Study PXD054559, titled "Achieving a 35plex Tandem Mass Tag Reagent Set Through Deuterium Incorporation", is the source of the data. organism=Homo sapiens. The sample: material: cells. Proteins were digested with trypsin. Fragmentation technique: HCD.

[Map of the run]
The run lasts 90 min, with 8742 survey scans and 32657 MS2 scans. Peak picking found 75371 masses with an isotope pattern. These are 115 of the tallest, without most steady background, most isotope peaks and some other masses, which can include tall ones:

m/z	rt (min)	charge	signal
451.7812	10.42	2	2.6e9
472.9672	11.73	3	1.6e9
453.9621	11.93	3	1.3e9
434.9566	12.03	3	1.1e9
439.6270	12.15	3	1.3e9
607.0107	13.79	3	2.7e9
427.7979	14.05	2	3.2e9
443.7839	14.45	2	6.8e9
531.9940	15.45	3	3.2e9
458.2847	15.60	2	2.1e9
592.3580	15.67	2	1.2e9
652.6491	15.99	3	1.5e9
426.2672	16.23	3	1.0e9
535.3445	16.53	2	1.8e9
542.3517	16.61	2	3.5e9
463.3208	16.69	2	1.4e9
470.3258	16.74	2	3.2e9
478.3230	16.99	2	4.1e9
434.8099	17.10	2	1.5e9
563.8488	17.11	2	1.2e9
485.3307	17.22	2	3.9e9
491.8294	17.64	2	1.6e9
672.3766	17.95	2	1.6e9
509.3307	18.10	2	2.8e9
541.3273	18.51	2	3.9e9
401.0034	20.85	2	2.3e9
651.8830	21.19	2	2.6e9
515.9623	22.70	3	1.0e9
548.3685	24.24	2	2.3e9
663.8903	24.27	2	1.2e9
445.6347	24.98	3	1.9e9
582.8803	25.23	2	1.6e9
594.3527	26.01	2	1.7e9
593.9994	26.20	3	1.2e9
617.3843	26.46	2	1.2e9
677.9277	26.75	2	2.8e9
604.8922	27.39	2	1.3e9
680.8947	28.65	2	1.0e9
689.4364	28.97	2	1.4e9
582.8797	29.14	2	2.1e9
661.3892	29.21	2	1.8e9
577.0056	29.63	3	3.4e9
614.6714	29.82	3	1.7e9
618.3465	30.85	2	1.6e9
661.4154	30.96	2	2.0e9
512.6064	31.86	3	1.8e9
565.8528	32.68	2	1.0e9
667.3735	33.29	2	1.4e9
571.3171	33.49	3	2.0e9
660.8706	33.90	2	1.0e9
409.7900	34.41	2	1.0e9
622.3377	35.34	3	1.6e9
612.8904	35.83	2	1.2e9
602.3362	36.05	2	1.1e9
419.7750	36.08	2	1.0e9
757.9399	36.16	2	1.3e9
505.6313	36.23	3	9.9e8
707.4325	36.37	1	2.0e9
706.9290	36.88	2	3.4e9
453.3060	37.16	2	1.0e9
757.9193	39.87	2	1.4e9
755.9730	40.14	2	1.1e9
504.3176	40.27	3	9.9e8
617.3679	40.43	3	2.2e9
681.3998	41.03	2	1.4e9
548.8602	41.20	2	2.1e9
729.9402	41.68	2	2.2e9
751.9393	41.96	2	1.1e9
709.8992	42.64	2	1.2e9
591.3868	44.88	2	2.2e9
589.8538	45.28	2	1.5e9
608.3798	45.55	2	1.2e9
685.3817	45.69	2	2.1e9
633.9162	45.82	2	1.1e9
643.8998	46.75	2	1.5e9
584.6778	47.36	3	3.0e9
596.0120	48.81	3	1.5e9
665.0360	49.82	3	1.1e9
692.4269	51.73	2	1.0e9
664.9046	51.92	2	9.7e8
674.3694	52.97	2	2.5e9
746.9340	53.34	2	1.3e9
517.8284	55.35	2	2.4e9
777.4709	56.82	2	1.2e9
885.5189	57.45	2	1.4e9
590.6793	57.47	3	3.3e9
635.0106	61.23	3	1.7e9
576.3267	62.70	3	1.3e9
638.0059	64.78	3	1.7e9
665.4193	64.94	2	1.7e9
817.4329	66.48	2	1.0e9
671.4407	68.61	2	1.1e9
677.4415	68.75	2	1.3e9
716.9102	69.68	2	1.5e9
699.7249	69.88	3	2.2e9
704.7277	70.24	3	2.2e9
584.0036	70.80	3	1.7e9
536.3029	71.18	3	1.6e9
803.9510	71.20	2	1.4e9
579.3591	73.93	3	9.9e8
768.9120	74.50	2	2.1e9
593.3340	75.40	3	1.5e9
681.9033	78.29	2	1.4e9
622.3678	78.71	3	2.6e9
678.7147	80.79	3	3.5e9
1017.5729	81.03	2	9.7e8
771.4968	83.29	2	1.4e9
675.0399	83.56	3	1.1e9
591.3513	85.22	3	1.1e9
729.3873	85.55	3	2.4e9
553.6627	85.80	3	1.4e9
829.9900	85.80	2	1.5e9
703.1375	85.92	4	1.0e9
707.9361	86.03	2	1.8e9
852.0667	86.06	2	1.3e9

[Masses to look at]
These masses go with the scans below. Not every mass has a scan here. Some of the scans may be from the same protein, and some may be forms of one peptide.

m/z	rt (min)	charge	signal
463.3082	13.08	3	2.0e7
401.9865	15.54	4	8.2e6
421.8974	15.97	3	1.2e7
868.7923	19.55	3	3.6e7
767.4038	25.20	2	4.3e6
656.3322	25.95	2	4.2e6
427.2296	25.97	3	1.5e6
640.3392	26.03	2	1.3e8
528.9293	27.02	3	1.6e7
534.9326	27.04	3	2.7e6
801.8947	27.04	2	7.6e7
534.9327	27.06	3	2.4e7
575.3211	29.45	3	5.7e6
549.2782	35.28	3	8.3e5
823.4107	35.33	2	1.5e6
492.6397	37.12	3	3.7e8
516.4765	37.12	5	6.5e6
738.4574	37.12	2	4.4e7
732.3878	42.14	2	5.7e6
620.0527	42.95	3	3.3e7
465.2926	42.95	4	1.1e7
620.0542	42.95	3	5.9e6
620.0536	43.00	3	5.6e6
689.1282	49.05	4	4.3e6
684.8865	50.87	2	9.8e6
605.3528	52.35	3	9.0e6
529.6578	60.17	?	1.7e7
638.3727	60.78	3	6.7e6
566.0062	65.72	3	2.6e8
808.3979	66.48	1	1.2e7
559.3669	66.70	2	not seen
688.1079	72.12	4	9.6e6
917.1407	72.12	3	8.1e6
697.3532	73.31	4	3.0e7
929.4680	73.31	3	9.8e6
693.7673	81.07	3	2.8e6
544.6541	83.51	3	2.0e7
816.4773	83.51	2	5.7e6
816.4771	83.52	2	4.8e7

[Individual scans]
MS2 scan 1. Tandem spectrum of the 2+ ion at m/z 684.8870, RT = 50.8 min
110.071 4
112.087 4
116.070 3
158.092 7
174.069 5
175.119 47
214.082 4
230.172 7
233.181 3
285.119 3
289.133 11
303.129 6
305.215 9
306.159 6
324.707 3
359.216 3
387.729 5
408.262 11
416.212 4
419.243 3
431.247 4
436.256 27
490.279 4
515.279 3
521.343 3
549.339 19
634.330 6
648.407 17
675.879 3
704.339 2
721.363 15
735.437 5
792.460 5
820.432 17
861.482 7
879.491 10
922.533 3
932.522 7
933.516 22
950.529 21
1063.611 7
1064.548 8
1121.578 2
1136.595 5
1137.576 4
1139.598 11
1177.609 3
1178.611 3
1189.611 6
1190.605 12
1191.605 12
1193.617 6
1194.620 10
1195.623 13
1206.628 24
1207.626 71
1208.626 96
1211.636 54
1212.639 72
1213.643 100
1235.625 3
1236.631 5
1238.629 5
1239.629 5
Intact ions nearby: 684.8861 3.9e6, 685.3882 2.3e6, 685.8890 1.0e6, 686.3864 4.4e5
Explained peaks: 112.087 immonium R-NH3, 158.092 y1-NH3, 175.119 y1, 289.133 y2-NH3, 303.129 int SGSA, 305.215 intact tag, 306.159 y2, 408.262 a1, 419.243 y3, 436.256 b1, 490.279 y4, 521.343 a2, 549.339 b2, 634.330 y6, 648.407 b3, 675.879 prec-H2O^2, 704.339 y7-NH3, 721.363 y7, 735.437 b4, 792.460 b5, 820.432 y8, 861.482 b6-H2O, 879.491 b6, 922.533 a7, 932.522 b7-H2O, 933.516 y9, 950.529 b7, 1063.611 b8
Best match: (tmtpro)-MIVSGSAIMR
Certainty: 99%
Source protein: Ribulose-phosphate 3-epimerase (RPE, Q96AT9)

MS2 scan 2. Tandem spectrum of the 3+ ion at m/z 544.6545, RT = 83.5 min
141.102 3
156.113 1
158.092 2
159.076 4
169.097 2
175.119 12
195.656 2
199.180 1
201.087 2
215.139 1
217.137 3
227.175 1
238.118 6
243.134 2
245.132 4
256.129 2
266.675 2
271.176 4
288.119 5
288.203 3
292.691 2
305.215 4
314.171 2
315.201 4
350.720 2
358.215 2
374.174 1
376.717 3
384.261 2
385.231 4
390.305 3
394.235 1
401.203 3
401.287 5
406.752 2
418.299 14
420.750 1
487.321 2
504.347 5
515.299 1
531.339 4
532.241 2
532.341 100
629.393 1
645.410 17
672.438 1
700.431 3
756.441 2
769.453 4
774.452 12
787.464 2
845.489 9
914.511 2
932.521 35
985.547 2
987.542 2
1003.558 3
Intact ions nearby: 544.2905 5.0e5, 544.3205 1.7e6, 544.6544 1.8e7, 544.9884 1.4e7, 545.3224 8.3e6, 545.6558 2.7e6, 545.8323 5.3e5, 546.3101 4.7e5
Explained peaks: 141.102 int PA-CO, 158.092 y1-NH3, 159.076 int AS, 169.097 int PA, 175.119 y1, 199.180 int LL-CO, 201.087 int AE, 215.139 int EI-CO, 217.137 int IM-CO, 227.175 int LL, 238.118 int PAS-H2O, 243.134 int EI, 245.132 int IM, 256.129 int PAS, 271.176 y2-NH3, 288.119 int SAE, 288.203 y2, 305.215 intact tag, 314.171 int AEI, 358.215 int IML, 374.174 int EIM, 384.261 y3-NH3, 390.305 a1, 401.203 int SAEI, 401.287 y3, 418.299 b1, 504.347 a2, 515.299 y4-NH3, 532.341 b2, 629.393 b3, 645.410 y5, 672.438 a4, 700.431 b4, 756.441 y6-H2O, 769.453 b5-H2O, 774.452 y6, 787.464 b5, 845.489 y7, 914.511 y8-H2O, 932.521 y8, 985.547 y9-H2O, 987.542 b7, 1003.558 y9
Best match: (tmtpro)-LNPASAEIMLLR
Certainty: 99%
Source protein: Protein Hook homolog 1 (HOOK1, Q9UJC3)

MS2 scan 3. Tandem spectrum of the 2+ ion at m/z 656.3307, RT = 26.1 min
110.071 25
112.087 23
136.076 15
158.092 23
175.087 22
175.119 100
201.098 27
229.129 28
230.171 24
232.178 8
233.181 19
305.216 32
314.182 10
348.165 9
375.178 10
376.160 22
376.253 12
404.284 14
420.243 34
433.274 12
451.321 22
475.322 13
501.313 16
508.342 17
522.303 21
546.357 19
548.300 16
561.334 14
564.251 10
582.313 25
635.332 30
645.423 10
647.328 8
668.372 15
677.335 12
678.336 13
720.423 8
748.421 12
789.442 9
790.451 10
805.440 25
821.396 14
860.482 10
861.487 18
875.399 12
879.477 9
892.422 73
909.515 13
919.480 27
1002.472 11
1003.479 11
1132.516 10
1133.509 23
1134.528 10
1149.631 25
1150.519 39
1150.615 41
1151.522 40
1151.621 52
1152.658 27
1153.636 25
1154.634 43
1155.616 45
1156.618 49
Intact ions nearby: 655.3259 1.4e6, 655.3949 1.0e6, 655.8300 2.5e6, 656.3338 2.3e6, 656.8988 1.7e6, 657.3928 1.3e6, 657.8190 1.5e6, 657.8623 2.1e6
Explained peaks: 112.087 immonium R-NH3, 158.092 y1-NH3, 175.119 y1, 305.216 intact tag, 375.178 y2-H2O, 376.160 y2-NH3, 420.243 b1, 548.300 b2, 564.251 y4, 635.332 b3, 647.328 prec-H2O^2, 677.335 y5, 720.423 a4, 748.421 b4, 805.440 b5, 875.399 y7-NH3, 892.422 y7, 919.480 b6
Best match: (tmtpro)-DQSLGNW(diox)R
Certainty: 90%
Source protein: Lamin-B2 (LMNB2, Q03252)

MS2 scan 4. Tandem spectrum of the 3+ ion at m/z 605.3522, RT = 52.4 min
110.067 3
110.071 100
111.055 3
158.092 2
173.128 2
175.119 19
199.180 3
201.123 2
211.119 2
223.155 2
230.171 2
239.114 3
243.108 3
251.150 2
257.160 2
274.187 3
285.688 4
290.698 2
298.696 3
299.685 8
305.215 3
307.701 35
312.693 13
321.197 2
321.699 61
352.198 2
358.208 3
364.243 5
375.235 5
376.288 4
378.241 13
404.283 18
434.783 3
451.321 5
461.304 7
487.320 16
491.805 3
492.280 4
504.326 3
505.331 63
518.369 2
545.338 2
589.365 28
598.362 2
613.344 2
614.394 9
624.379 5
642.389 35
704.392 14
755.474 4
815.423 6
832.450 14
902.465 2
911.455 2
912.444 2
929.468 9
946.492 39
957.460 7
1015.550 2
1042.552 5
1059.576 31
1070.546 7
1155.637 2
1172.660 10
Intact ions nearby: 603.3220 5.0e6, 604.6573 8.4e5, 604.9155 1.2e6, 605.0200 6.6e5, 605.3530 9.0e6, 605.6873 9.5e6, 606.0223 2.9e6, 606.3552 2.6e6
Explained peaks: 110.071 immonium H, 158.092 y1-NH3, 173.128 int TV-CO, 175.119 y1, 201.123 int TV, 211.119 int TH-CO, 223.155 int HL-CO, 239.114 int TH, 243.108 int NQ, 251.150 int HL, 257.160 y2-NH3, 274.187 y2, 305.215 intact tag, 312.693 b3-H2O^2, 321.699 b3^2, 352.198 int THL, 358.208 y3-NH3, 375.235 y3, 376.288 a1, 378.241 b4^2, 404.283 b1, 434.783 b5^2, 487.320 b2-H2O, 491.805 b6^2, 505.331 b2, 589.365 y5, 613.344 b8^2, 614.394 a3, 624.379 b3-H2O, 642.389 b3, 704.392 y6, 755.474 b4, 815.423 y7-NH3, 832.450 y7, 929.468 y8-NH3, 946.492 y8, 1042.552 y9-NH3, 1059.576 y9, 1155.637 y10-NH3, 1172.660 y10
Best match: (tmtpro)-VTHLLNQDTLTVR
Certainty: 99%
Source protein: Kelch-like protein 7 (KLHL7, Q8IXQ5)

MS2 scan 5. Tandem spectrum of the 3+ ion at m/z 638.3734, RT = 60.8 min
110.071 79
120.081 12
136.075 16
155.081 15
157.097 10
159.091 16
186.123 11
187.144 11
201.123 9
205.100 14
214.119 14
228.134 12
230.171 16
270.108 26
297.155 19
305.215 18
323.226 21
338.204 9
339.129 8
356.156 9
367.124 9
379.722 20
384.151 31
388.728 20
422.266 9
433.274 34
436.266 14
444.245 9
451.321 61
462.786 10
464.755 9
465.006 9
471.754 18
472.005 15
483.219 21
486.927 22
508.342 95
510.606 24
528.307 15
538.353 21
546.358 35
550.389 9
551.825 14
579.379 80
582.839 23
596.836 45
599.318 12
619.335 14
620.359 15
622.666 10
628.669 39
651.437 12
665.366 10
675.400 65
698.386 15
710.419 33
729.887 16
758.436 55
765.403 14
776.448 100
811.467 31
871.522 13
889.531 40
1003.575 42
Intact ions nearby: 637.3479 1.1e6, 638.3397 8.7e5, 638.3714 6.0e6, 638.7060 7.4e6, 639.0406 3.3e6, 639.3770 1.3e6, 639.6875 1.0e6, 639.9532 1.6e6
Explained peaks: 186.123 int NV-CO, 201.123 int VT, 214.119 int NV, 228.134 int IN, 305.215 intact tag, 433.274 b1, 451.321 y1, 508.342 y2, 546.358 b2, 579.379 y3, 675.400 b3, 710.419 y4, 758.436 b4-H2O, 776.448 b4, 811.467 y5, 871.522 b5-H2O, 889.531 b5, 1003.575 b6
Best match: (tmtpro)-QLETINVTMAGK(tmtpro)
Certainty: 99%
Source protein: ATP-dependent DNA helicase Q1 (RECQL, P46063)

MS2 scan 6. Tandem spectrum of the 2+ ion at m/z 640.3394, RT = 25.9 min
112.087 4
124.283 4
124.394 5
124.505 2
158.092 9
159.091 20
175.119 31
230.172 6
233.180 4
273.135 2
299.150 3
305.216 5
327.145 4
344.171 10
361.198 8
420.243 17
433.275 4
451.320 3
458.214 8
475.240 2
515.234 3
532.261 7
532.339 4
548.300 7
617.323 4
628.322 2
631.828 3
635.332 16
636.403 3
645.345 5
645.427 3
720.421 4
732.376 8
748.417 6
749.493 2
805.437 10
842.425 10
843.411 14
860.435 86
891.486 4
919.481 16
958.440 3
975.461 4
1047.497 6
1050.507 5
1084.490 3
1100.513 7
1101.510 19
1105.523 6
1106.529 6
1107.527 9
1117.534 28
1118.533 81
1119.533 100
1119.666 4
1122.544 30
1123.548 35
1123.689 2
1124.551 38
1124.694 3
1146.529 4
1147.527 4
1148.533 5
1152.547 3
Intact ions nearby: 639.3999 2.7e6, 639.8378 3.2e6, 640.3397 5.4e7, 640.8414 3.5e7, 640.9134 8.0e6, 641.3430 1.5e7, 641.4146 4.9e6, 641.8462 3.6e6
Against scan 3, this peptide measures about 31.98 Da lighter. Shared peaks include that scan's b1, b2, b3, b4, b5, b6 and y1. Shifted by that mass: scan 3's y4 to 532.261, y5 to 645.345, y7 to 860.435.
Explained peaks: 112.087 immonium R-NH3, 158.092 y1-NH3, 159.091 immonium W, 175.119 y1, 305.216 intact tag, 344.171 y2-NH3, 361.198 y2, 420.243 b1, 458.214 y3-NH3, 475.240 y3, 515.234 y4-NH3, 532.261 y4, 548.300 b2, 617.323 b3-H2O, 628.322 y5-NH3, 631.828 prec-NH3^2, 635.332 b3, 645.345 y5, 720.421 a4, 732.376 y6, 748.417 b4, 805.437 b5, 842.425 y7-H2O, 843.411 y7-NH3, 860.435 y7, 891.486 a6, 919.481 b6
Best match: (tmtpro)-DQSLGNWR
Certainty: 99%
Source protein: Lamin-B2 (LMNB2, Q03252)

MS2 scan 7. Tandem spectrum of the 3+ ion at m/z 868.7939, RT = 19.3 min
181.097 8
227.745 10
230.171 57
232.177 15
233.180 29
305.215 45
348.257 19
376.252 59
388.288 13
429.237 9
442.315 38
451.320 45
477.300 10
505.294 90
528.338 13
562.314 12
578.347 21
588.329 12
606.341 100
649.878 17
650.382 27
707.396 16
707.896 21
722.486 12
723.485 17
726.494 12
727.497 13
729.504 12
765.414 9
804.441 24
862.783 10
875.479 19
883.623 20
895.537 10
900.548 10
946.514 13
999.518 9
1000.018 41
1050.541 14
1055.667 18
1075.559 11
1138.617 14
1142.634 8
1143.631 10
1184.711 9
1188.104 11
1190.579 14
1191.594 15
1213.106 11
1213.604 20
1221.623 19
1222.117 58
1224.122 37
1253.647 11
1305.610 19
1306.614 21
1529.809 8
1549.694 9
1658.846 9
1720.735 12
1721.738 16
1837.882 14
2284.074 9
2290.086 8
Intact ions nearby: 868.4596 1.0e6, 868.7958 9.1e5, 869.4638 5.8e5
Explained peaks: 305.215 intact tag, 348.257 a1, 376.252 b1, 442.315 y2^2, 451.320 y1, 477.300 a2, 505.294 b2, 528.338 y4^2, 578.347 a3, 588.329 b3-H2O, 606.341 b3, 649.878 y6^2, 650.382 y6^2 isotope, 707.396 y7^2, 707.896 y7^2 isotope, 804.441 b5, 862.783 prec-NH3^3, 875.479 b6, 883.623 y2, 946.514 b7, 999.518 y13^2, 1000.018 y13^2 isotope, 1055.667 y4, 1075.559 b8, 1184.711 y5, 1190.579 b9, 1305.610 b10, 1306.614 b10 isotope, 1720.735 b14, 1721.738 b14 isotope
Best match: (tmtpro)-AETPTAAEDDNEGDK(tmtpro)K(tmtpro) at M+1
Certainty: 90%
Source protein: Eukaryotic translation initiation factor 5B (EIF5B, O60841)

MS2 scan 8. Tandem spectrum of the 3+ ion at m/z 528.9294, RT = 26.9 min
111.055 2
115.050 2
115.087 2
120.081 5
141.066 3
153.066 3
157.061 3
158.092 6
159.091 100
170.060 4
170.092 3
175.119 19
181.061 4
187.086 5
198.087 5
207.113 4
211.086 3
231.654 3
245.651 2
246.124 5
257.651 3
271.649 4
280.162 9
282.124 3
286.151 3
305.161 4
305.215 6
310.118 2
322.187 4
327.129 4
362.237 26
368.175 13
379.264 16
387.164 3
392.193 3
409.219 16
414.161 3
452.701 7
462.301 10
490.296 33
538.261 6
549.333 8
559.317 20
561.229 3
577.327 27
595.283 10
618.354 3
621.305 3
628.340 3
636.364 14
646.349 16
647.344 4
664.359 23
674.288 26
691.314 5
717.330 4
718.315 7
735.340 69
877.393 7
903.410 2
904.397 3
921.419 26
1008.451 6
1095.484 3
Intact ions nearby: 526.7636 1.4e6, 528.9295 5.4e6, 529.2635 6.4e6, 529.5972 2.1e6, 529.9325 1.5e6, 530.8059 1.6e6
Explained peaks: 120.081 immonium F, 141.066 int GT(-h2o), 158.092 y1-NH3, 159.091 immonium W, 175.119 y1, 198.087 int GT(-h2o)G, 305.161 y2-NH3, 305.215 intact tag, 322.187 y2, 327.129 int GT(-h2o)GE, 362.237 b1, 368.175 y7^2, 392.193 y3-NH3, 409.219 y3, 452.701 y8-NH3^2, 462.301 a2, 490.296 b2, 538.261 y4, 549.333 a3, 559.317 b3-H2O, 577.327 b3, 595.283 y5, 636.364 a4, 646.349 b4-H2O, 664.359 b4, 717.330 y7-H2O, 718.315 y7-NH3, 735.340 y7, 903.410 y8-H2O, 904.397 y8-NH3, 921.419 y8, 1008.451 y9, 1095.484 y10
Best match: (tmtpro)-GQSSWGT(-h2o)GESFR
Certainty: 90%
Source protein: Lamin-B2 (LMNB2, Q03252)

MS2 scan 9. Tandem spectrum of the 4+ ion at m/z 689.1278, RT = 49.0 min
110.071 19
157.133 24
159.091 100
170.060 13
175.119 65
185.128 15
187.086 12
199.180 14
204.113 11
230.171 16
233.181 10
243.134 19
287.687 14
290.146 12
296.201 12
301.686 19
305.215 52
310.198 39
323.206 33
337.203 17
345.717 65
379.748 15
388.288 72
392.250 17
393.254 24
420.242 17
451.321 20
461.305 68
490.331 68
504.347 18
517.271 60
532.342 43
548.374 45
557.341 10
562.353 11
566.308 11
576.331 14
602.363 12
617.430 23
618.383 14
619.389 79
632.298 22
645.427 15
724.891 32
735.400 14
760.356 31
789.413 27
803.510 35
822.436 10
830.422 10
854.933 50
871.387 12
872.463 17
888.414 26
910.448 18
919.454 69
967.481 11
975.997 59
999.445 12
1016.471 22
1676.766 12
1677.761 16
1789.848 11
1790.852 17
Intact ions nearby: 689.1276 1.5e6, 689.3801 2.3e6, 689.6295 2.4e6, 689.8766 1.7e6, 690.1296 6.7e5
Explained peaks: 157.133 int AL-CO, 159.091 immonium W, 175.119 y1, 185.128 int AL, 243.134 int IE, 290.146 y2, 301.686 b2-NH3^2, 305.215 intact tag, 310.198 b2^2, 337.203 b3-NH3^2, 345.717 b3^2, 393.254 b4-H2O^2, 504.347 int K(tmtpro)A, 517.271 y4, 562.353 int EK(tmtpro), 602.363 b2-NH3, 617.430 int K(tmtpro)AL, 619.389 b2, 632.298 y5, 724.891 y9^2, 760.356 y6, 789.413 y10^2, 803.510 b4, 822.436 int EMEK(tmtpro), 854.933 y11^2, 871.387 y7-NH3, 888.414 y7, 910.448 y12-H2O^2, 919.454 y12^2, 967.481 y13-NH3^2, 975.997 y13^2, 999.445 y8-NH3, 1016.471 y8
Best match: WK(tmtpro)ALIEMEK(tmtpro)QQQDQVDR
Certainty: 99%
Source protein: Non-POU domain-containing octamer-binding protein (NONO, Q15233)

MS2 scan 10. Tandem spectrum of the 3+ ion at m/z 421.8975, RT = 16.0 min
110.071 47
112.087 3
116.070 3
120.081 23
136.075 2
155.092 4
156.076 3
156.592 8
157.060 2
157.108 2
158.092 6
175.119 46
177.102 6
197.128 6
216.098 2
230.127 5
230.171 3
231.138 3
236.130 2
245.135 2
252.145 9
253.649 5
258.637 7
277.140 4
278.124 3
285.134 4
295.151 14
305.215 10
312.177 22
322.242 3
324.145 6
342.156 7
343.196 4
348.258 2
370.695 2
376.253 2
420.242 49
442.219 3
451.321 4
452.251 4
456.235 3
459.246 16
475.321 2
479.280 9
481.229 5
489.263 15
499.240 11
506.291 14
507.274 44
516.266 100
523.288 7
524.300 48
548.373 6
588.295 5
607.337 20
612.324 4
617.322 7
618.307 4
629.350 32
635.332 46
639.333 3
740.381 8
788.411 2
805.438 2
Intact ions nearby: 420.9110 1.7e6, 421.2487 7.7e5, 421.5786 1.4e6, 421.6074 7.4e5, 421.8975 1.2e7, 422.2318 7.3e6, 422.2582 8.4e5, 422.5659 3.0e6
Explained peaks: 110.071 immonium H, 112.087 immonium R-NH3, 120.081 immonium F, 156.592 y2^2, 157.108 y1-H2O, 158.092 y1-NH3, 175.119 y1, 216.098 int SQ, 230.127 y3^2, 258.637 y4^2, 285.134 int FH, 295.151 y2-NH3, 305.215 intact tag, 312.177 y2, 342.156 int GFH, 370.695 y6-NH3^2, 420.242 b1, 442.219 y3-NH3, 459.246 y3, 479.280 a2, 489.263 b2-H2O, 499.240 y4-NH3, 507.274 b2, 516.266 y4, 607.337 a3, 612.324 y5-NH3, 617.322 b3-H2O, 618.307 b3-NH3, 629.350 y5, 635.332 b3, 740.381 y6-NH3, 788.411 b5-NH3, 805.438 b5
Best match: (tmtpro)-DSQLGFHR
Certainty: 99%
Source protein: RCC1-like G exchanging factor-like protein (RCC1L, Q96I51)

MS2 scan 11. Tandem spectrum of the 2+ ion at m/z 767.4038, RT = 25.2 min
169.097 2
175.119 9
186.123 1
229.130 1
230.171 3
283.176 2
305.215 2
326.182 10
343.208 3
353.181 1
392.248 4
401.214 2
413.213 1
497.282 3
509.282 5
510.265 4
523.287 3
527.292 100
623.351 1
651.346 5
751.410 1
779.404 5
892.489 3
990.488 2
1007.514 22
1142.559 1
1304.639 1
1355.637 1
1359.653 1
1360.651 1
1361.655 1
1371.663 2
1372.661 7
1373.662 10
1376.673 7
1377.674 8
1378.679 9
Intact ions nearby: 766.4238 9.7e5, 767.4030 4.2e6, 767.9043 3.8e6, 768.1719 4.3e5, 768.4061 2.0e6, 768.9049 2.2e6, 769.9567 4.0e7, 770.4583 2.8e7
Explained peaks: 169.097 int PA, 175.119 y1, 229.130 y2-NH3, 305.215 intact tag, 326.182 y3-NH3, 343.208 y3, 353.181 int PSPA, 392.248 b1, 413.213 y4-NH3, 509.282 y5-H2O, 510.265 y5-NH3, 523.287 b2, 527.292 y5, 623.351 a3, 651.346 b3, 751.410 a4, 779.404 b4, 892.489 b5, 990.488 b6-NH3, 1007.514 b6, 1142.559 y10
Best match: (tmtpro)-SMQQLDPSPAR
Certainty: 99%
Source protein: Kinetochore-associated protein DSN1 homolog (DSN1, Q9H410)

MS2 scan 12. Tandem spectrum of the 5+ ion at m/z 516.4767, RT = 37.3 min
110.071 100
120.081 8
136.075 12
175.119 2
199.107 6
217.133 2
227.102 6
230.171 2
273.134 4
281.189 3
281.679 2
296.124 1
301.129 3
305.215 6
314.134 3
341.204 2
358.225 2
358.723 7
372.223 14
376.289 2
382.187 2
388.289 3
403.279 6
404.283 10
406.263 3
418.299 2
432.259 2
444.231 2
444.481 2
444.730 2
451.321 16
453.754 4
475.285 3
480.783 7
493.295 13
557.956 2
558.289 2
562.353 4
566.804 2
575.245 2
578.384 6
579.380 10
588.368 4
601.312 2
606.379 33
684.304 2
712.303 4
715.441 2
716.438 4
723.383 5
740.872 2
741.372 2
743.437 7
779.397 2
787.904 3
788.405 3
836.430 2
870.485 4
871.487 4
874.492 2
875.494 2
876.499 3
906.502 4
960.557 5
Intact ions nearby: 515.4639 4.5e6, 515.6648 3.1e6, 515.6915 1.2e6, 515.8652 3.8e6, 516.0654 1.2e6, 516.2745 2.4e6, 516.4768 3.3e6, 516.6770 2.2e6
Explained peaks: 110.071 immonium H, 120.081 immonium F, 136.075 immonium Y, 199.107 int PE-CO, 227.102 int PE, 273.134 int HY-CO, 281.679 y2-NH3^2, 296.124 int PES-H2O, 301.129 int HY, 305.215 intact tag, 314.134 int PES, 358.723 y3^2, 372.223 b4^2, 382.187 int HPF, 406.263 b1, 432.259 y4^2, 451.321 y1, 453.754 b5^2, 475.285 b2-H2O, 480.783 y5^2, 493.295 b2, 557.956 y11^3, 558.289 y11^3 isotope, 562.353 y2-NH3, 566.804 b7^2, 575.245 int PESFN, 578.384 a3, 579.380 y2, 588.368 b3-H2O, 601.312 b8-H2O^2, 606.379 b3, 712.303 int PESFNH, 715.441 a4, 716.438 y3, 723.383 y9^2, 740.872 b10^2, 741.372 b10^2 isotope, 743.437 b4, 779.397 y10-NH3^2, 787.904 y10^2, 788.405 y10^2 isotope, 836.430 y11^2, 906.502 b5, 960.557 y5
Best match: (tmtpro)-TSLHYPESFNHPFHQK(tmtpro) at M+1
Certainty: 99%
Source protein: Trafficking protein particle complex subunit 8 (TRAPPC8, Q9Y2L5)

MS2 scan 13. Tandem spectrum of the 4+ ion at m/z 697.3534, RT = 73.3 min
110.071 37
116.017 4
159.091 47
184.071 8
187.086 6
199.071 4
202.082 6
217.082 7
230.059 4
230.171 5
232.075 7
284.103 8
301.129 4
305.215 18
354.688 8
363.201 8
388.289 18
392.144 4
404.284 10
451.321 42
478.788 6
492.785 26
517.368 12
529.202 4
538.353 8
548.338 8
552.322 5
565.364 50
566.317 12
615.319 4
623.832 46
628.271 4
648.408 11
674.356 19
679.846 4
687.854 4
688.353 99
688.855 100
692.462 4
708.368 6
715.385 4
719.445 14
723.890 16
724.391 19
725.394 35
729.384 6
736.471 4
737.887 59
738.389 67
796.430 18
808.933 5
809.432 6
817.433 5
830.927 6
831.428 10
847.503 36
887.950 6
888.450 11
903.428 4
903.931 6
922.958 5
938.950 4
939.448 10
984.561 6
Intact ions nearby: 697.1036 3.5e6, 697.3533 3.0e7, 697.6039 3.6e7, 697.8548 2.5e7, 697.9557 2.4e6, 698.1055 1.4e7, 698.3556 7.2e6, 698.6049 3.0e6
Explained peaks: 110.071 immonium H, 159.091 immonium W, 184.071 int NS-H2O, 199.071 int SE-H2O, 202.082 int NS, 217.082 int SE, 232.075 int AC(cam), 301.129 int WN, 305.215 intact tag, 354.688 y3-NH3^2, 363.201 y3^2, 392.144 int FDE, 404.284 b1, 451.321 y1, 492.785 b6^2, 517.368 b2, 529.202 int HFDE, 548.338 y2-NH3, 565.364 y2, 566.317 b7^2, 615.319 b8-NH3^2, 623.832 b8^2, 648.408 b3, 679.846 b9-NH3^2, 688.353 b9^2, 688.855 b9^2 isotope, 708.368 y3-NH3, 719.445 b4, 725.394 y3, 737.887 b10^2, 738.389 b10^2 isotope, 796.430 y4, 830.927 b11^2, 831.428 b11^2 isotope, 847.503 b5, 887.950 b12^2, 888.450 b12^2 isotope, 922.958 b13-NH3^2, 984.561 b6
Best match: (tmtpro)-VLMAQHFDEVWNSEAC(cam)NK(tmtpro)
Certainty: 99%
Source protein: ATP-dependent DNA helicase Q1 (RECQL, P46063)

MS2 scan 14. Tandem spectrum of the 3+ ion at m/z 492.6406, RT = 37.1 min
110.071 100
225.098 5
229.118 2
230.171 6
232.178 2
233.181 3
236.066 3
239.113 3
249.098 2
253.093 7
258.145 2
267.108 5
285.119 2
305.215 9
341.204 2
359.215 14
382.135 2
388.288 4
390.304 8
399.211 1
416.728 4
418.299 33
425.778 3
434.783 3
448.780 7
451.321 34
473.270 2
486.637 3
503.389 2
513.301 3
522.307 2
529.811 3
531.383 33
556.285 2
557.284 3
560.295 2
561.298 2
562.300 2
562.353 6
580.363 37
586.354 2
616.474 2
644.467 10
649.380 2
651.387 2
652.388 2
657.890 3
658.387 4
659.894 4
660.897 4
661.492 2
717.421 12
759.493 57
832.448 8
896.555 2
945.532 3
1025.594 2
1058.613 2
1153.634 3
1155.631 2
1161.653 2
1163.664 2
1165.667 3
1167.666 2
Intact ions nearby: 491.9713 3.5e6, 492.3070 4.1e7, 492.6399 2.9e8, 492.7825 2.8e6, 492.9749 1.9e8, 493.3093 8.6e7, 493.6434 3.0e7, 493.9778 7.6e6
Explained peaks: 110.071 immonium H, 225.098 int DH-CO, 229.118 int LD, 239.113 int HE-CO, 249.098 int HE-H2O, 253.093 int DH, 267.108 int HE, 305.215 intact tag, 359.215 y3^2, 382.135 int DHE, 390.304 a1, 416.728 y4^2, 418.299 b1, 448.780 b5^2, 451.321 y1, 473.270 y5^2, 486.637 prec-H2O^3, 503.389 a2, 513.301 b6^2, 529.811 y6^2, 531.383 b2, 562.353 y2-H2O, 580.363 y2, 616.474 a3, 644.467 b3, 717.421 y3, 759.493 b4, 832.448 y4, 896.555 b5, 945.532 y5, 1025.594 b6, 1058.613 y6
Best match: (tmtpro)-ILLDHEK(tmtpro)
Certainty: 99%
Source protein: Arginine--tRNA ligase, cytoplasmic (RARS1, P54136)

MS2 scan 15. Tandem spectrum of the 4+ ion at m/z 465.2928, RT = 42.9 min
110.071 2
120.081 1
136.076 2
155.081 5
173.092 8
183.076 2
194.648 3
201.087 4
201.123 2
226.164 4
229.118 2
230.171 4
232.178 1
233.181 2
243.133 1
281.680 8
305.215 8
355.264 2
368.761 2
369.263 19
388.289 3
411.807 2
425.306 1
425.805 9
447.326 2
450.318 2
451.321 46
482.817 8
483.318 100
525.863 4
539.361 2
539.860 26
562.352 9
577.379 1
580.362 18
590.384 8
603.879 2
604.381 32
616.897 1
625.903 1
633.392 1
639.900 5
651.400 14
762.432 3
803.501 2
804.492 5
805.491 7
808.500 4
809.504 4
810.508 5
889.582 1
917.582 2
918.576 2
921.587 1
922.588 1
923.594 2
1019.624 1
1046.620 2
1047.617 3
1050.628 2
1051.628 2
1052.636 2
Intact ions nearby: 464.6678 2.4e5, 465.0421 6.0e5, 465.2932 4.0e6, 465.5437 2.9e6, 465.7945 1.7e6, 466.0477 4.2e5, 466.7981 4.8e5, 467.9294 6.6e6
Explained peaks: 173.092 int EA-CO, 183.076 int EA-H2O, 201.087 int EA, 201.123 int ID-CO, 226.164 y1^2, 229.118 int ID, 243.133 int LE, 281.680 y2-H2O^2, 305.215 intact tag, 369.263 b1^2, 425.805 b2^2, 451.321 y1, 483.318 b3^2, 539.860 b4^2, 562.352 y2-H2O, 580.362 y2, 604.381 b5^2, 633.392 y3-H2O, 639.900 b6^2, 651.400 y3, 762.432 y4-H2O
Best match: (tmtpro)-K(tmtpro)IDLEAEK(tmtpro)
Certainty: 99%
Source protein: NHL repeat-containing protein 2 (NHLRC2, Q8NBF2)

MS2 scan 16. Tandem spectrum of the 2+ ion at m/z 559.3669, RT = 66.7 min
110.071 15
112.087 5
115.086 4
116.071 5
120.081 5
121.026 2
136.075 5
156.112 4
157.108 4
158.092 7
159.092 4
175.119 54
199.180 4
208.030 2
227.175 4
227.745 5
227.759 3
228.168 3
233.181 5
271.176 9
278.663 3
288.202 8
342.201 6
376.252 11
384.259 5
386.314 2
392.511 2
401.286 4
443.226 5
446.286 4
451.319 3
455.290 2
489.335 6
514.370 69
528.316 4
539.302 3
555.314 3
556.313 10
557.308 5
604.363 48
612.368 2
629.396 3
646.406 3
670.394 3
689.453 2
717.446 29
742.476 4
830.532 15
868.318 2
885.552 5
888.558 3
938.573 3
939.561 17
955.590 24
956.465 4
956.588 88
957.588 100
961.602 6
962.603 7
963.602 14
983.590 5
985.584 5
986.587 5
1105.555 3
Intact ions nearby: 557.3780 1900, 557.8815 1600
Explained peaks: 112.087 immonium R-NH3, 157.108 y1-H2O, 158.092 y1-NH3, 175.119 y1, 271.176 y2-NH3, 288.202 y2, 342.201 int IDI, 376.252 b1, 384.259 y3-NH3, 401.286 y3, 489.335 b2, 514.370 y4, 604.363 b3, 612.368 y5-NH3, 629.396 y5, 689.453 a4, 717.446 b4, 742.476 y6, 830.532 b5
Best match: (tmtpro)-AIDIILR
Certainty: 65%
Other contenders: (tmtpro)-ALDILIR (prob. 35%)
Source protein: 2'-5'-oligoadenylate synthase 3 (OAS3, Q9Y6K5) (or a close relative)

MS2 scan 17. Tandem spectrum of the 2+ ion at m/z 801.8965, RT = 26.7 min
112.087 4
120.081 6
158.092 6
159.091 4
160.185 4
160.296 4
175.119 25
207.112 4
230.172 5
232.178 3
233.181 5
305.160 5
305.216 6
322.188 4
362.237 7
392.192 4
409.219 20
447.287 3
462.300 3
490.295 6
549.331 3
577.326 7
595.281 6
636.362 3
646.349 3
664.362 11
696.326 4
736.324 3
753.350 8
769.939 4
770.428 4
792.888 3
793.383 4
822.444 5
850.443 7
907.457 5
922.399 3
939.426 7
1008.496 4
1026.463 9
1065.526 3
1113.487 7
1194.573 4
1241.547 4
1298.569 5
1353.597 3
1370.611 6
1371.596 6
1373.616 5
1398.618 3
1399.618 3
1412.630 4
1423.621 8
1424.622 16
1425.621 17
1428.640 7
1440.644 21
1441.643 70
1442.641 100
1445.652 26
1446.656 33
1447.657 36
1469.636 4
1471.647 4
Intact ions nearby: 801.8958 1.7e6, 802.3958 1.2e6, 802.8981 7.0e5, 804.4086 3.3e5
Relative to scan 8, the neutral mass is about 18.01 Da heavier. Shared peaks include scan 8's b1, b2, b3, b4, y1, y2, y3 and y5. Shifted by that mass: that scan's y7 to 753.350, y8 to 939.426, y9 to 1026.463, y10 to 1113.487.
Explained peaks: 112.087 immonium R-NH3, 120.081 immonium F, 158.092 y1-NH3, 159.091 immonium W, 175.119 y1, 305.160 y2-NH3, 305.216 intact tag, 322.188 y2, 362.237 b1, 392.192 y3-NH3, 409.219 y3, 462.300 a2, 490.295 b2, 549.331 a3, 577.326 b3, 595.281 y5, 636.362 a4, 646.349 b4-H2O, 664.362 b4, 696.326 y6, 736.324 y7-NH3, 753.350 y7, 792.888 prec-H2O^2, 793.383 prec-NH3^2, 822.444 a5, 850.443 b5, 907.457 b6, 922.399 y8-NH3, 939.426 y8, 1008.496 b7, 1026.463 y9, 1065.526 b8, 1113.487 y10, 1194.573 b9, 1241.547 y11
Best match: (tmtpro)-GQSSWGTGESFR
Certainty: 99%
Source protein: Lamin-B2 (LMNB2, Q03252)

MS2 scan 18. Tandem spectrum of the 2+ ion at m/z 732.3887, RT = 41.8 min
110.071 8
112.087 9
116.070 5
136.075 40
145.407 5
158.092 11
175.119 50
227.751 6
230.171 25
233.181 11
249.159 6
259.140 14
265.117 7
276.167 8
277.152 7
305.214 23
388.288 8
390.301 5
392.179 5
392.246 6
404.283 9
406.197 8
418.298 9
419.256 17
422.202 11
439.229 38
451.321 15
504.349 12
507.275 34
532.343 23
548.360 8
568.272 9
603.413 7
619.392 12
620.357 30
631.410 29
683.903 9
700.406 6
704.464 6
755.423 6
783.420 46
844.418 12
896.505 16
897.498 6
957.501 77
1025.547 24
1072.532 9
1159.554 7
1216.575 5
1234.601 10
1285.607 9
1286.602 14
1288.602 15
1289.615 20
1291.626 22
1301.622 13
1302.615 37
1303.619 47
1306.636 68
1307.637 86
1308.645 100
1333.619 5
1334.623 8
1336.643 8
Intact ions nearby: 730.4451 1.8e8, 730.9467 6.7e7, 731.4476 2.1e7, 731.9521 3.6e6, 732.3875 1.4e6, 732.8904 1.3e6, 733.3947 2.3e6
Explained peaks: 112.087 immonium R-NH3, 136.075 immonium Y, 158.092 y1-NH3, 175.119 y1, 259.140 y2-NH3, 276.167 y2, 305.214 intact tag, 392.179 int DIY, 392.246 b1, 406.197 int YLE, 422.202 y3-NH3, 439.229 y3, 507.275 b2, 568.272 y4, 620.357 b3, 755.423 a4, 783.420 b4, 844.418 y6, 896.505 b5, 957.501 y7, 1025.547 b6, 1072.532 y8
Best match: (tmtpro)-SDIYLEYTR
Certainty: 99%
Source protein: Axin-1 (AXIN1, O15169)

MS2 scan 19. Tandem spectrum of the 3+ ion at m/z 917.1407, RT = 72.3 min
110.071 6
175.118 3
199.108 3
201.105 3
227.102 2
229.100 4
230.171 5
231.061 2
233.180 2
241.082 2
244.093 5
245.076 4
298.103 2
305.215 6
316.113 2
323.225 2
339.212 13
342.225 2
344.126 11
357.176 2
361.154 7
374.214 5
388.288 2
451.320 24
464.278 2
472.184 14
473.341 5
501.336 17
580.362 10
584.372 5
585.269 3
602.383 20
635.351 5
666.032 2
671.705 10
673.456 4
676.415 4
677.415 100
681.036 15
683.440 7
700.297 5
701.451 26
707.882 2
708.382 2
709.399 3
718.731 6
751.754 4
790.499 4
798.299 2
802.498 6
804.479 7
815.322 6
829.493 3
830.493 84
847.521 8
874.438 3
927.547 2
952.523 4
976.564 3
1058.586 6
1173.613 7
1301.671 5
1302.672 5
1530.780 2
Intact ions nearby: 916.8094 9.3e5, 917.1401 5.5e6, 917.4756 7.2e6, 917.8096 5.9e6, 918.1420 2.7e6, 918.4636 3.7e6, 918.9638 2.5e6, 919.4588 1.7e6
Explained peaks: 199.108 int EP-CO, 201.105 int PM-CO, 227.102 int EP, 229.100 int PM, 231.061 int DD, 244.093 int DQ, 245.076 int DE, 298.103 int EEG-H2O, 305.215 intact tag, 316.113 int EEG, 339.212 y3^2, 344.126 int PMD, 357.176 int DQL, 451.320 y1, 472.184 int PMDQ, 473.341 a2, 501.336 b2, 580.362 y2, 584.372 b3-H2O, 585.269 int PMDQL, 602.383 b3, 673.456 a4, 677.415 y3, 683.440 b4-H2O, 700.297 int PMDQLD, 701.451 b4, 790.499 y4, 802.498 a5, 830.493 b5, 847.521 y5, 927.547 b6, 976.564 y6, 1058.586 b7, 1173.613 b8, 1301.671 b9, 1302.672 b9 isotope
Best match: (tmtpro)-PVTVEPMDQLDDEEGLPEK(tmtpro)
Certainty: 99%
Source protein: Non-POU domain-containing octamer-binding protein (NONO, Q15233)

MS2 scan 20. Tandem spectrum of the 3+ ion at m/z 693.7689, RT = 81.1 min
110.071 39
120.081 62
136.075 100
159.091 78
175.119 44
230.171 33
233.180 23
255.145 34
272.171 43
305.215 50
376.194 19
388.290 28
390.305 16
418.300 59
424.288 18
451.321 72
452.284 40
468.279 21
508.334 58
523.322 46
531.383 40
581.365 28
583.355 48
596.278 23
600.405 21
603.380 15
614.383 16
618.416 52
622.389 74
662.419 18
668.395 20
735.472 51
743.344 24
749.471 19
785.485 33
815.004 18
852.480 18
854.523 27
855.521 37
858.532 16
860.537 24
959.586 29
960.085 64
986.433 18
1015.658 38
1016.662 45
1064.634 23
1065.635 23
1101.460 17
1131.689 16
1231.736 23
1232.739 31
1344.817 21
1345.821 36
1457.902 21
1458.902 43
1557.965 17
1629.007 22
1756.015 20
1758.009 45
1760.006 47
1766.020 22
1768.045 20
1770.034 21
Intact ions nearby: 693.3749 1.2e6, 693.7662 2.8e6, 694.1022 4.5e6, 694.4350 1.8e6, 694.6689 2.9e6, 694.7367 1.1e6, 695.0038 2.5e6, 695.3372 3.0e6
Explained peaks: 120.081 immonium F, 175.119 y1, 255.145 y2-NH3, 272.171 y2, 305.215 intact tag, 424.288 a1, 452.284 b1, 508.334 y6^2, 523.322 b2, 583.355 y5, 622.389 b3, 735.472 b4, 1015.658 y6, 1016.662 y6 isotope, 1064.634 b7, 1065.635 b7 isotope, 1231.736 y8, 1232.739 y8 isotope, 1344.817 y9, 1457.902 y10
Best match: (tmtpro)-FAVLLTDK(tmtpro)PTIPR
Certainty: 99%
Source protein: Protein TASOR 2 (TASOR2, Q5VWN6)

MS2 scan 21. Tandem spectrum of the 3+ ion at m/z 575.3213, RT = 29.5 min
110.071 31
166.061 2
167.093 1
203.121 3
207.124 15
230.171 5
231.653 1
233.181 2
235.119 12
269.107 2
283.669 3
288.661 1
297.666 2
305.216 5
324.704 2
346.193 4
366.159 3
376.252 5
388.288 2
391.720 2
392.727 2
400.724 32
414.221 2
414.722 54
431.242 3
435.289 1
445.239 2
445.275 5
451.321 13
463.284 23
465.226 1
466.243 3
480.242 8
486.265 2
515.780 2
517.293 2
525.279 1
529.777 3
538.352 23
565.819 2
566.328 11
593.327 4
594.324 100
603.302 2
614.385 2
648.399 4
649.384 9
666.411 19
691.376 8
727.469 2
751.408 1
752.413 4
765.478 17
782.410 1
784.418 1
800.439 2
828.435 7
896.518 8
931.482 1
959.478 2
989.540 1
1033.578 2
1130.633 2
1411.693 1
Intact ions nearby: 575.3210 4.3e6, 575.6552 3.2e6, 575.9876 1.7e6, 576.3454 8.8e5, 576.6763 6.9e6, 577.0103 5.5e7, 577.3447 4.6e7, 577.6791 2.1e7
Explained peaks: 110.071 immonium H, 207.124 int PH-CO, 235.119 int PH, 269.107 int HM, 305.216 intact tag, 324.704 y3-H2O^2, 366.159 int MPH, 376.252 b1, 414.722 b5^2, 435.289 a2, 445.275 b2-H2O, 451.321 y1, 463.284 b2, 465.226 int PHMV, 480.242 b6^2, 517.293 y6^2, 529.777 b7^2, 538.352 y2, 565.819 y7^2, 566.328 a3, 594.324 b3, 648.399 y3-H2O, 649.384 y3-NH3, 666.411 y3, 691.376 b4, 765.478 y4, 800.439 a5, 828.435 b5, 896.518 y5, 931.482 a6, 959.478 b6, 1033.578 y6, 1130.633 y7
Best match: (tmtpro)-ASMPHMVQSK(tmtpro)
Certainty: 99%
Source protein: Protein TASOR 2 (TASOR2, Q5VWN6)

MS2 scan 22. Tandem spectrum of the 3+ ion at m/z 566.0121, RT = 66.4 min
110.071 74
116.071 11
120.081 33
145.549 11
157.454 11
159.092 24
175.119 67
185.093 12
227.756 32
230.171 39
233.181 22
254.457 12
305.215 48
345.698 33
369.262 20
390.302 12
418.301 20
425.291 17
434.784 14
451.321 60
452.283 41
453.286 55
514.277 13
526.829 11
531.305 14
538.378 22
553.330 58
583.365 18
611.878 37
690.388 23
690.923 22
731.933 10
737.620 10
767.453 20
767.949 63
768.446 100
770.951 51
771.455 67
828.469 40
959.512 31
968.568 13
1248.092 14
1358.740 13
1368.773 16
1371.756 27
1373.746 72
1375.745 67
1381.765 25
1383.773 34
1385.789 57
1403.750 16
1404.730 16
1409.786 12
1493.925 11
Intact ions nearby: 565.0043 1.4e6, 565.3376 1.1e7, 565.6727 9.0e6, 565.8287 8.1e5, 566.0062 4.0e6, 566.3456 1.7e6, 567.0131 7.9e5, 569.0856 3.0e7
Explained peaks: 159.092 immonium W, 175.119 y1, 305.215 intact tag, 369.262 b1^2, 434.784 b2^2, 514.277 y4-NH3, 526.829 b4^2, 531.305 y4, 583.365 b5^2, 611.878 b6^2, 828.469 y7, 959.512 y8
Best match: (tmtpro)-K(tmtpro)MPSLGWLR
Certainty: 99%
Source protein: BCL2/adenovirus E1B 19 kDa protein-interacting protein 2 (BNIP2, Q12982)

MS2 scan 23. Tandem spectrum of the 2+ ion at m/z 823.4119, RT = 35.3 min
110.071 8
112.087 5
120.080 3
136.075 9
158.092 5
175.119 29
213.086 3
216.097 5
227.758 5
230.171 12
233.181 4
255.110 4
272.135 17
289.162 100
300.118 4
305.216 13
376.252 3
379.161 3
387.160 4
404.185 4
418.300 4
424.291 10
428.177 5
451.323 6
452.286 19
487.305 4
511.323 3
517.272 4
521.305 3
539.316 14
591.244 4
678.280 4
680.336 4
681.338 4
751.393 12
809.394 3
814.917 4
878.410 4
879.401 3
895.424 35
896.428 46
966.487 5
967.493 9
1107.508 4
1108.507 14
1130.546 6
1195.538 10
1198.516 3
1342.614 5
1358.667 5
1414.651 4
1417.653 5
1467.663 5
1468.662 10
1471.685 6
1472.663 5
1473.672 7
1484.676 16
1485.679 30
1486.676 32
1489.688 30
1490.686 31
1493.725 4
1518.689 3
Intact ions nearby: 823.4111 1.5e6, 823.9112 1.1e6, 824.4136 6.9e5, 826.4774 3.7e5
Explained peaks: 112.087 immonium R-NH3, 120.080 immonium F, 136.075 immonium Y, 158.092 y1-NH3, 175.119 y1, 213.086 int PD, 216.097 int SQ, 272.135 y2-NH3, 289.162 y2, 300.118 int SPD, 305.216 intact tag, 379.161 int SQY, 387.160 y3-NH3, 404.185 y3, 424.291 a1, 428.177 int PDSQ, 452.286 b1, 511.323 a2, 517.272 y4, 521.305 b2-H2O, 539.316 b2, 591.244 int PDSQY, 680.336 y5, 751.393 b4, 878.410 y7-NH3, 895.424 y7, 966.487 b6, 1107.508 y9, 1471.685 b10
Best match: (tmtpro)-FSPDSQYIDNR
Certainty: 99%
Source protein: Partitioning defective 3 homolog (PARD3, Q8TEW0)

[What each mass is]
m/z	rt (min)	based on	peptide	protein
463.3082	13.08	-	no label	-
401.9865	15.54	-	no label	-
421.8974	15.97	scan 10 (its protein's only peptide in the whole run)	(tmtpro)-DSQLGFHR	RCC1L (rests on one peptide)
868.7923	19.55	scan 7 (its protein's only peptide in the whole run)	(tmtpro)-AETPTAAEDDNEGDK(tmtpro)K(tmtpro) at M+1	EIF5B (rests on one peptide)
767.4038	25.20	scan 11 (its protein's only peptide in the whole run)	(tmtpro)-SMQQLDPSPAR	DSN1 (rests on one peptide)
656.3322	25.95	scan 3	(tmtpro)-DQSLGNW(diox)R	LMNB2
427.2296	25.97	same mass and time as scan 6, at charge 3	(tmtpro)-DQSLGNWR	LMNB2
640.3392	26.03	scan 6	(tmtpro)-DQSLGNWR	LMNB2
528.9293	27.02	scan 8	(tmtpro)-GQSSWGT(-h2o)GESFR	LMNB2
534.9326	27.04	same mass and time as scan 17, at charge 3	(tmtpro)-GQSSWGTGESFR	LMNB2
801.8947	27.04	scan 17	(tmtpro)-GQSSWGTGESFR	LMNB2
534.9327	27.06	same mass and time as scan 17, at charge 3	(tmtpro)-GQSSWGTGESFR	LMNB2
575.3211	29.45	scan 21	(tmtpro)-ASMPHMVQSK(tmtpro)	TASOR2
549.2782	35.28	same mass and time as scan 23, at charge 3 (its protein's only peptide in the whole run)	(tmtpro)-FSPDSQYIDNR	PARD3 (rests on one peptide)
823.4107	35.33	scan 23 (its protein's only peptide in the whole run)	(tmtpro)-FSPDSQYIDNR	PARD3 (rests on one peptide)
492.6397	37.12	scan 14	(tmtpro)-ILLDHEK(tmtpro)	RARS1
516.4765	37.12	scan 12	(tmtpro)-TSLHYPESFNHPFHQK(tmtpro) at M+1	TRAPPC8
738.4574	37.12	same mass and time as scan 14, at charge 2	(tmtpro)-ILLDHEK(tmtpro)	RARS1
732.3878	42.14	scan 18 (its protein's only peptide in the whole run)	(tmtpro)-SDIYLEYTR	AXIN1 (rests on one peptide)
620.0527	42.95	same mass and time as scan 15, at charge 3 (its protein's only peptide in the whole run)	(tmtpro)-K(tmtpro)IDLEAEK(tmtpro)	NHLRC2 (rests on one peptide)
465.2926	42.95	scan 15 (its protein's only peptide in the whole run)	(tmtpro)-K(tmtpro)IDLEAEK(tmtpro)	NHLRC2 (rests on one peptide)
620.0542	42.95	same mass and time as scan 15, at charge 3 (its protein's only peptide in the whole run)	(tmtpro)-K(tmtpro)IDLEAEK(tmtpro)	NHLRC2 (rests on one peptide)
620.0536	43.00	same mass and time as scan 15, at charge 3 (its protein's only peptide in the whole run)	(tmtpro)-K(tmtpro)IDLEAEK(tmtpro)	NHLRC2 (rests on one peptide)
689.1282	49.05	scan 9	WK(tmtpro)ALIEMEK(tmtpro)QQQDQVDR	NONO
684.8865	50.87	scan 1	(tmtpro)-MIVSGSAIMR	RPE
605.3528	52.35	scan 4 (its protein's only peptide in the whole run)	(tmtpro)-VTHLLNQDTLTVR	KLHL7 (rests on one peptide)
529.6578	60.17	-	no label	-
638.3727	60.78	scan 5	(tmtpro)-QLETINVTMAGK(tmtpro)	RECQL
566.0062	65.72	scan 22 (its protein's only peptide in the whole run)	(tmtpro)-K(tmtpro)MPSLGWLR	BNIP2 (rests on one peptide)
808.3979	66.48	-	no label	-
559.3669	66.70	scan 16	(tmtpro)-AIDIILR (I or L uncertain)	OAS3 (or a close relative)
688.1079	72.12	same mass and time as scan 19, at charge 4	(tmtpro)-PVTVEPMDQLDDEEGLPEK(tmtpro)	NONO
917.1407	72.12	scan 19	(tmtpro)-PVTVEPMDQLDDEEGLPEK(tmtpro)	NONO
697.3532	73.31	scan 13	(tmtpro)-VLMAQHFDEVWNSEAC(cam)NK(tmtpro)	RECQL
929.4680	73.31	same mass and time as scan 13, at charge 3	(tmtpro)-VLMAQHFDEVWNSEAC(cam)NK(tmtpro)	RECQL
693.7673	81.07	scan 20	(tmtpro)-FAVLLTDK(tmtpro)PTIPR	TASOR2
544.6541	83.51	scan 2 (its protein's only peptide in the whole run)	(tmtpro)-LNPASAEIMLLR	HOOK1 (rests on one peptide)
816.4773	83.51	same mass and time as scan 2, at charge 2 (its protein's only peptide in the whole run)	(tmtpro)-LNPASAEIMLLR	HOOK1 (rests on one peptide)
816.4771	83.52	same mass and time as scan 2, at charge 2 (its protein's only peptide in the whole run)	(tmtpro)-LNPASAEIMLLR	HOOK1 (rests on one peptide)

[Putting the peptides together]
- Scans 3, 6, 8 and 17: 2 peptides of Lamin-B2 (LMNB2, Q03252). These scans cover residues 495-502 and 550-561 of its 620 residues.
- Scans 5 and 13: 2 peptides of ATP-dependent DNA helicase Q1 (RECQL, P46063). These scans cover residues 96-107 and 456-473 of its 649 residues.
- Scans 9 and 19: 2 peptides of Non-POU domain-containing octamer-binding protein (NONO, Q15233). These scans cover residues 221-239 and 271-287 of its 471 residues.
- Scans 20 and 21: 2 peptides of Protein TASOR 2 (TASOR2, Q5VWN6). These scans cover residues 353-362 and 2386-2398 of its 2430 residues.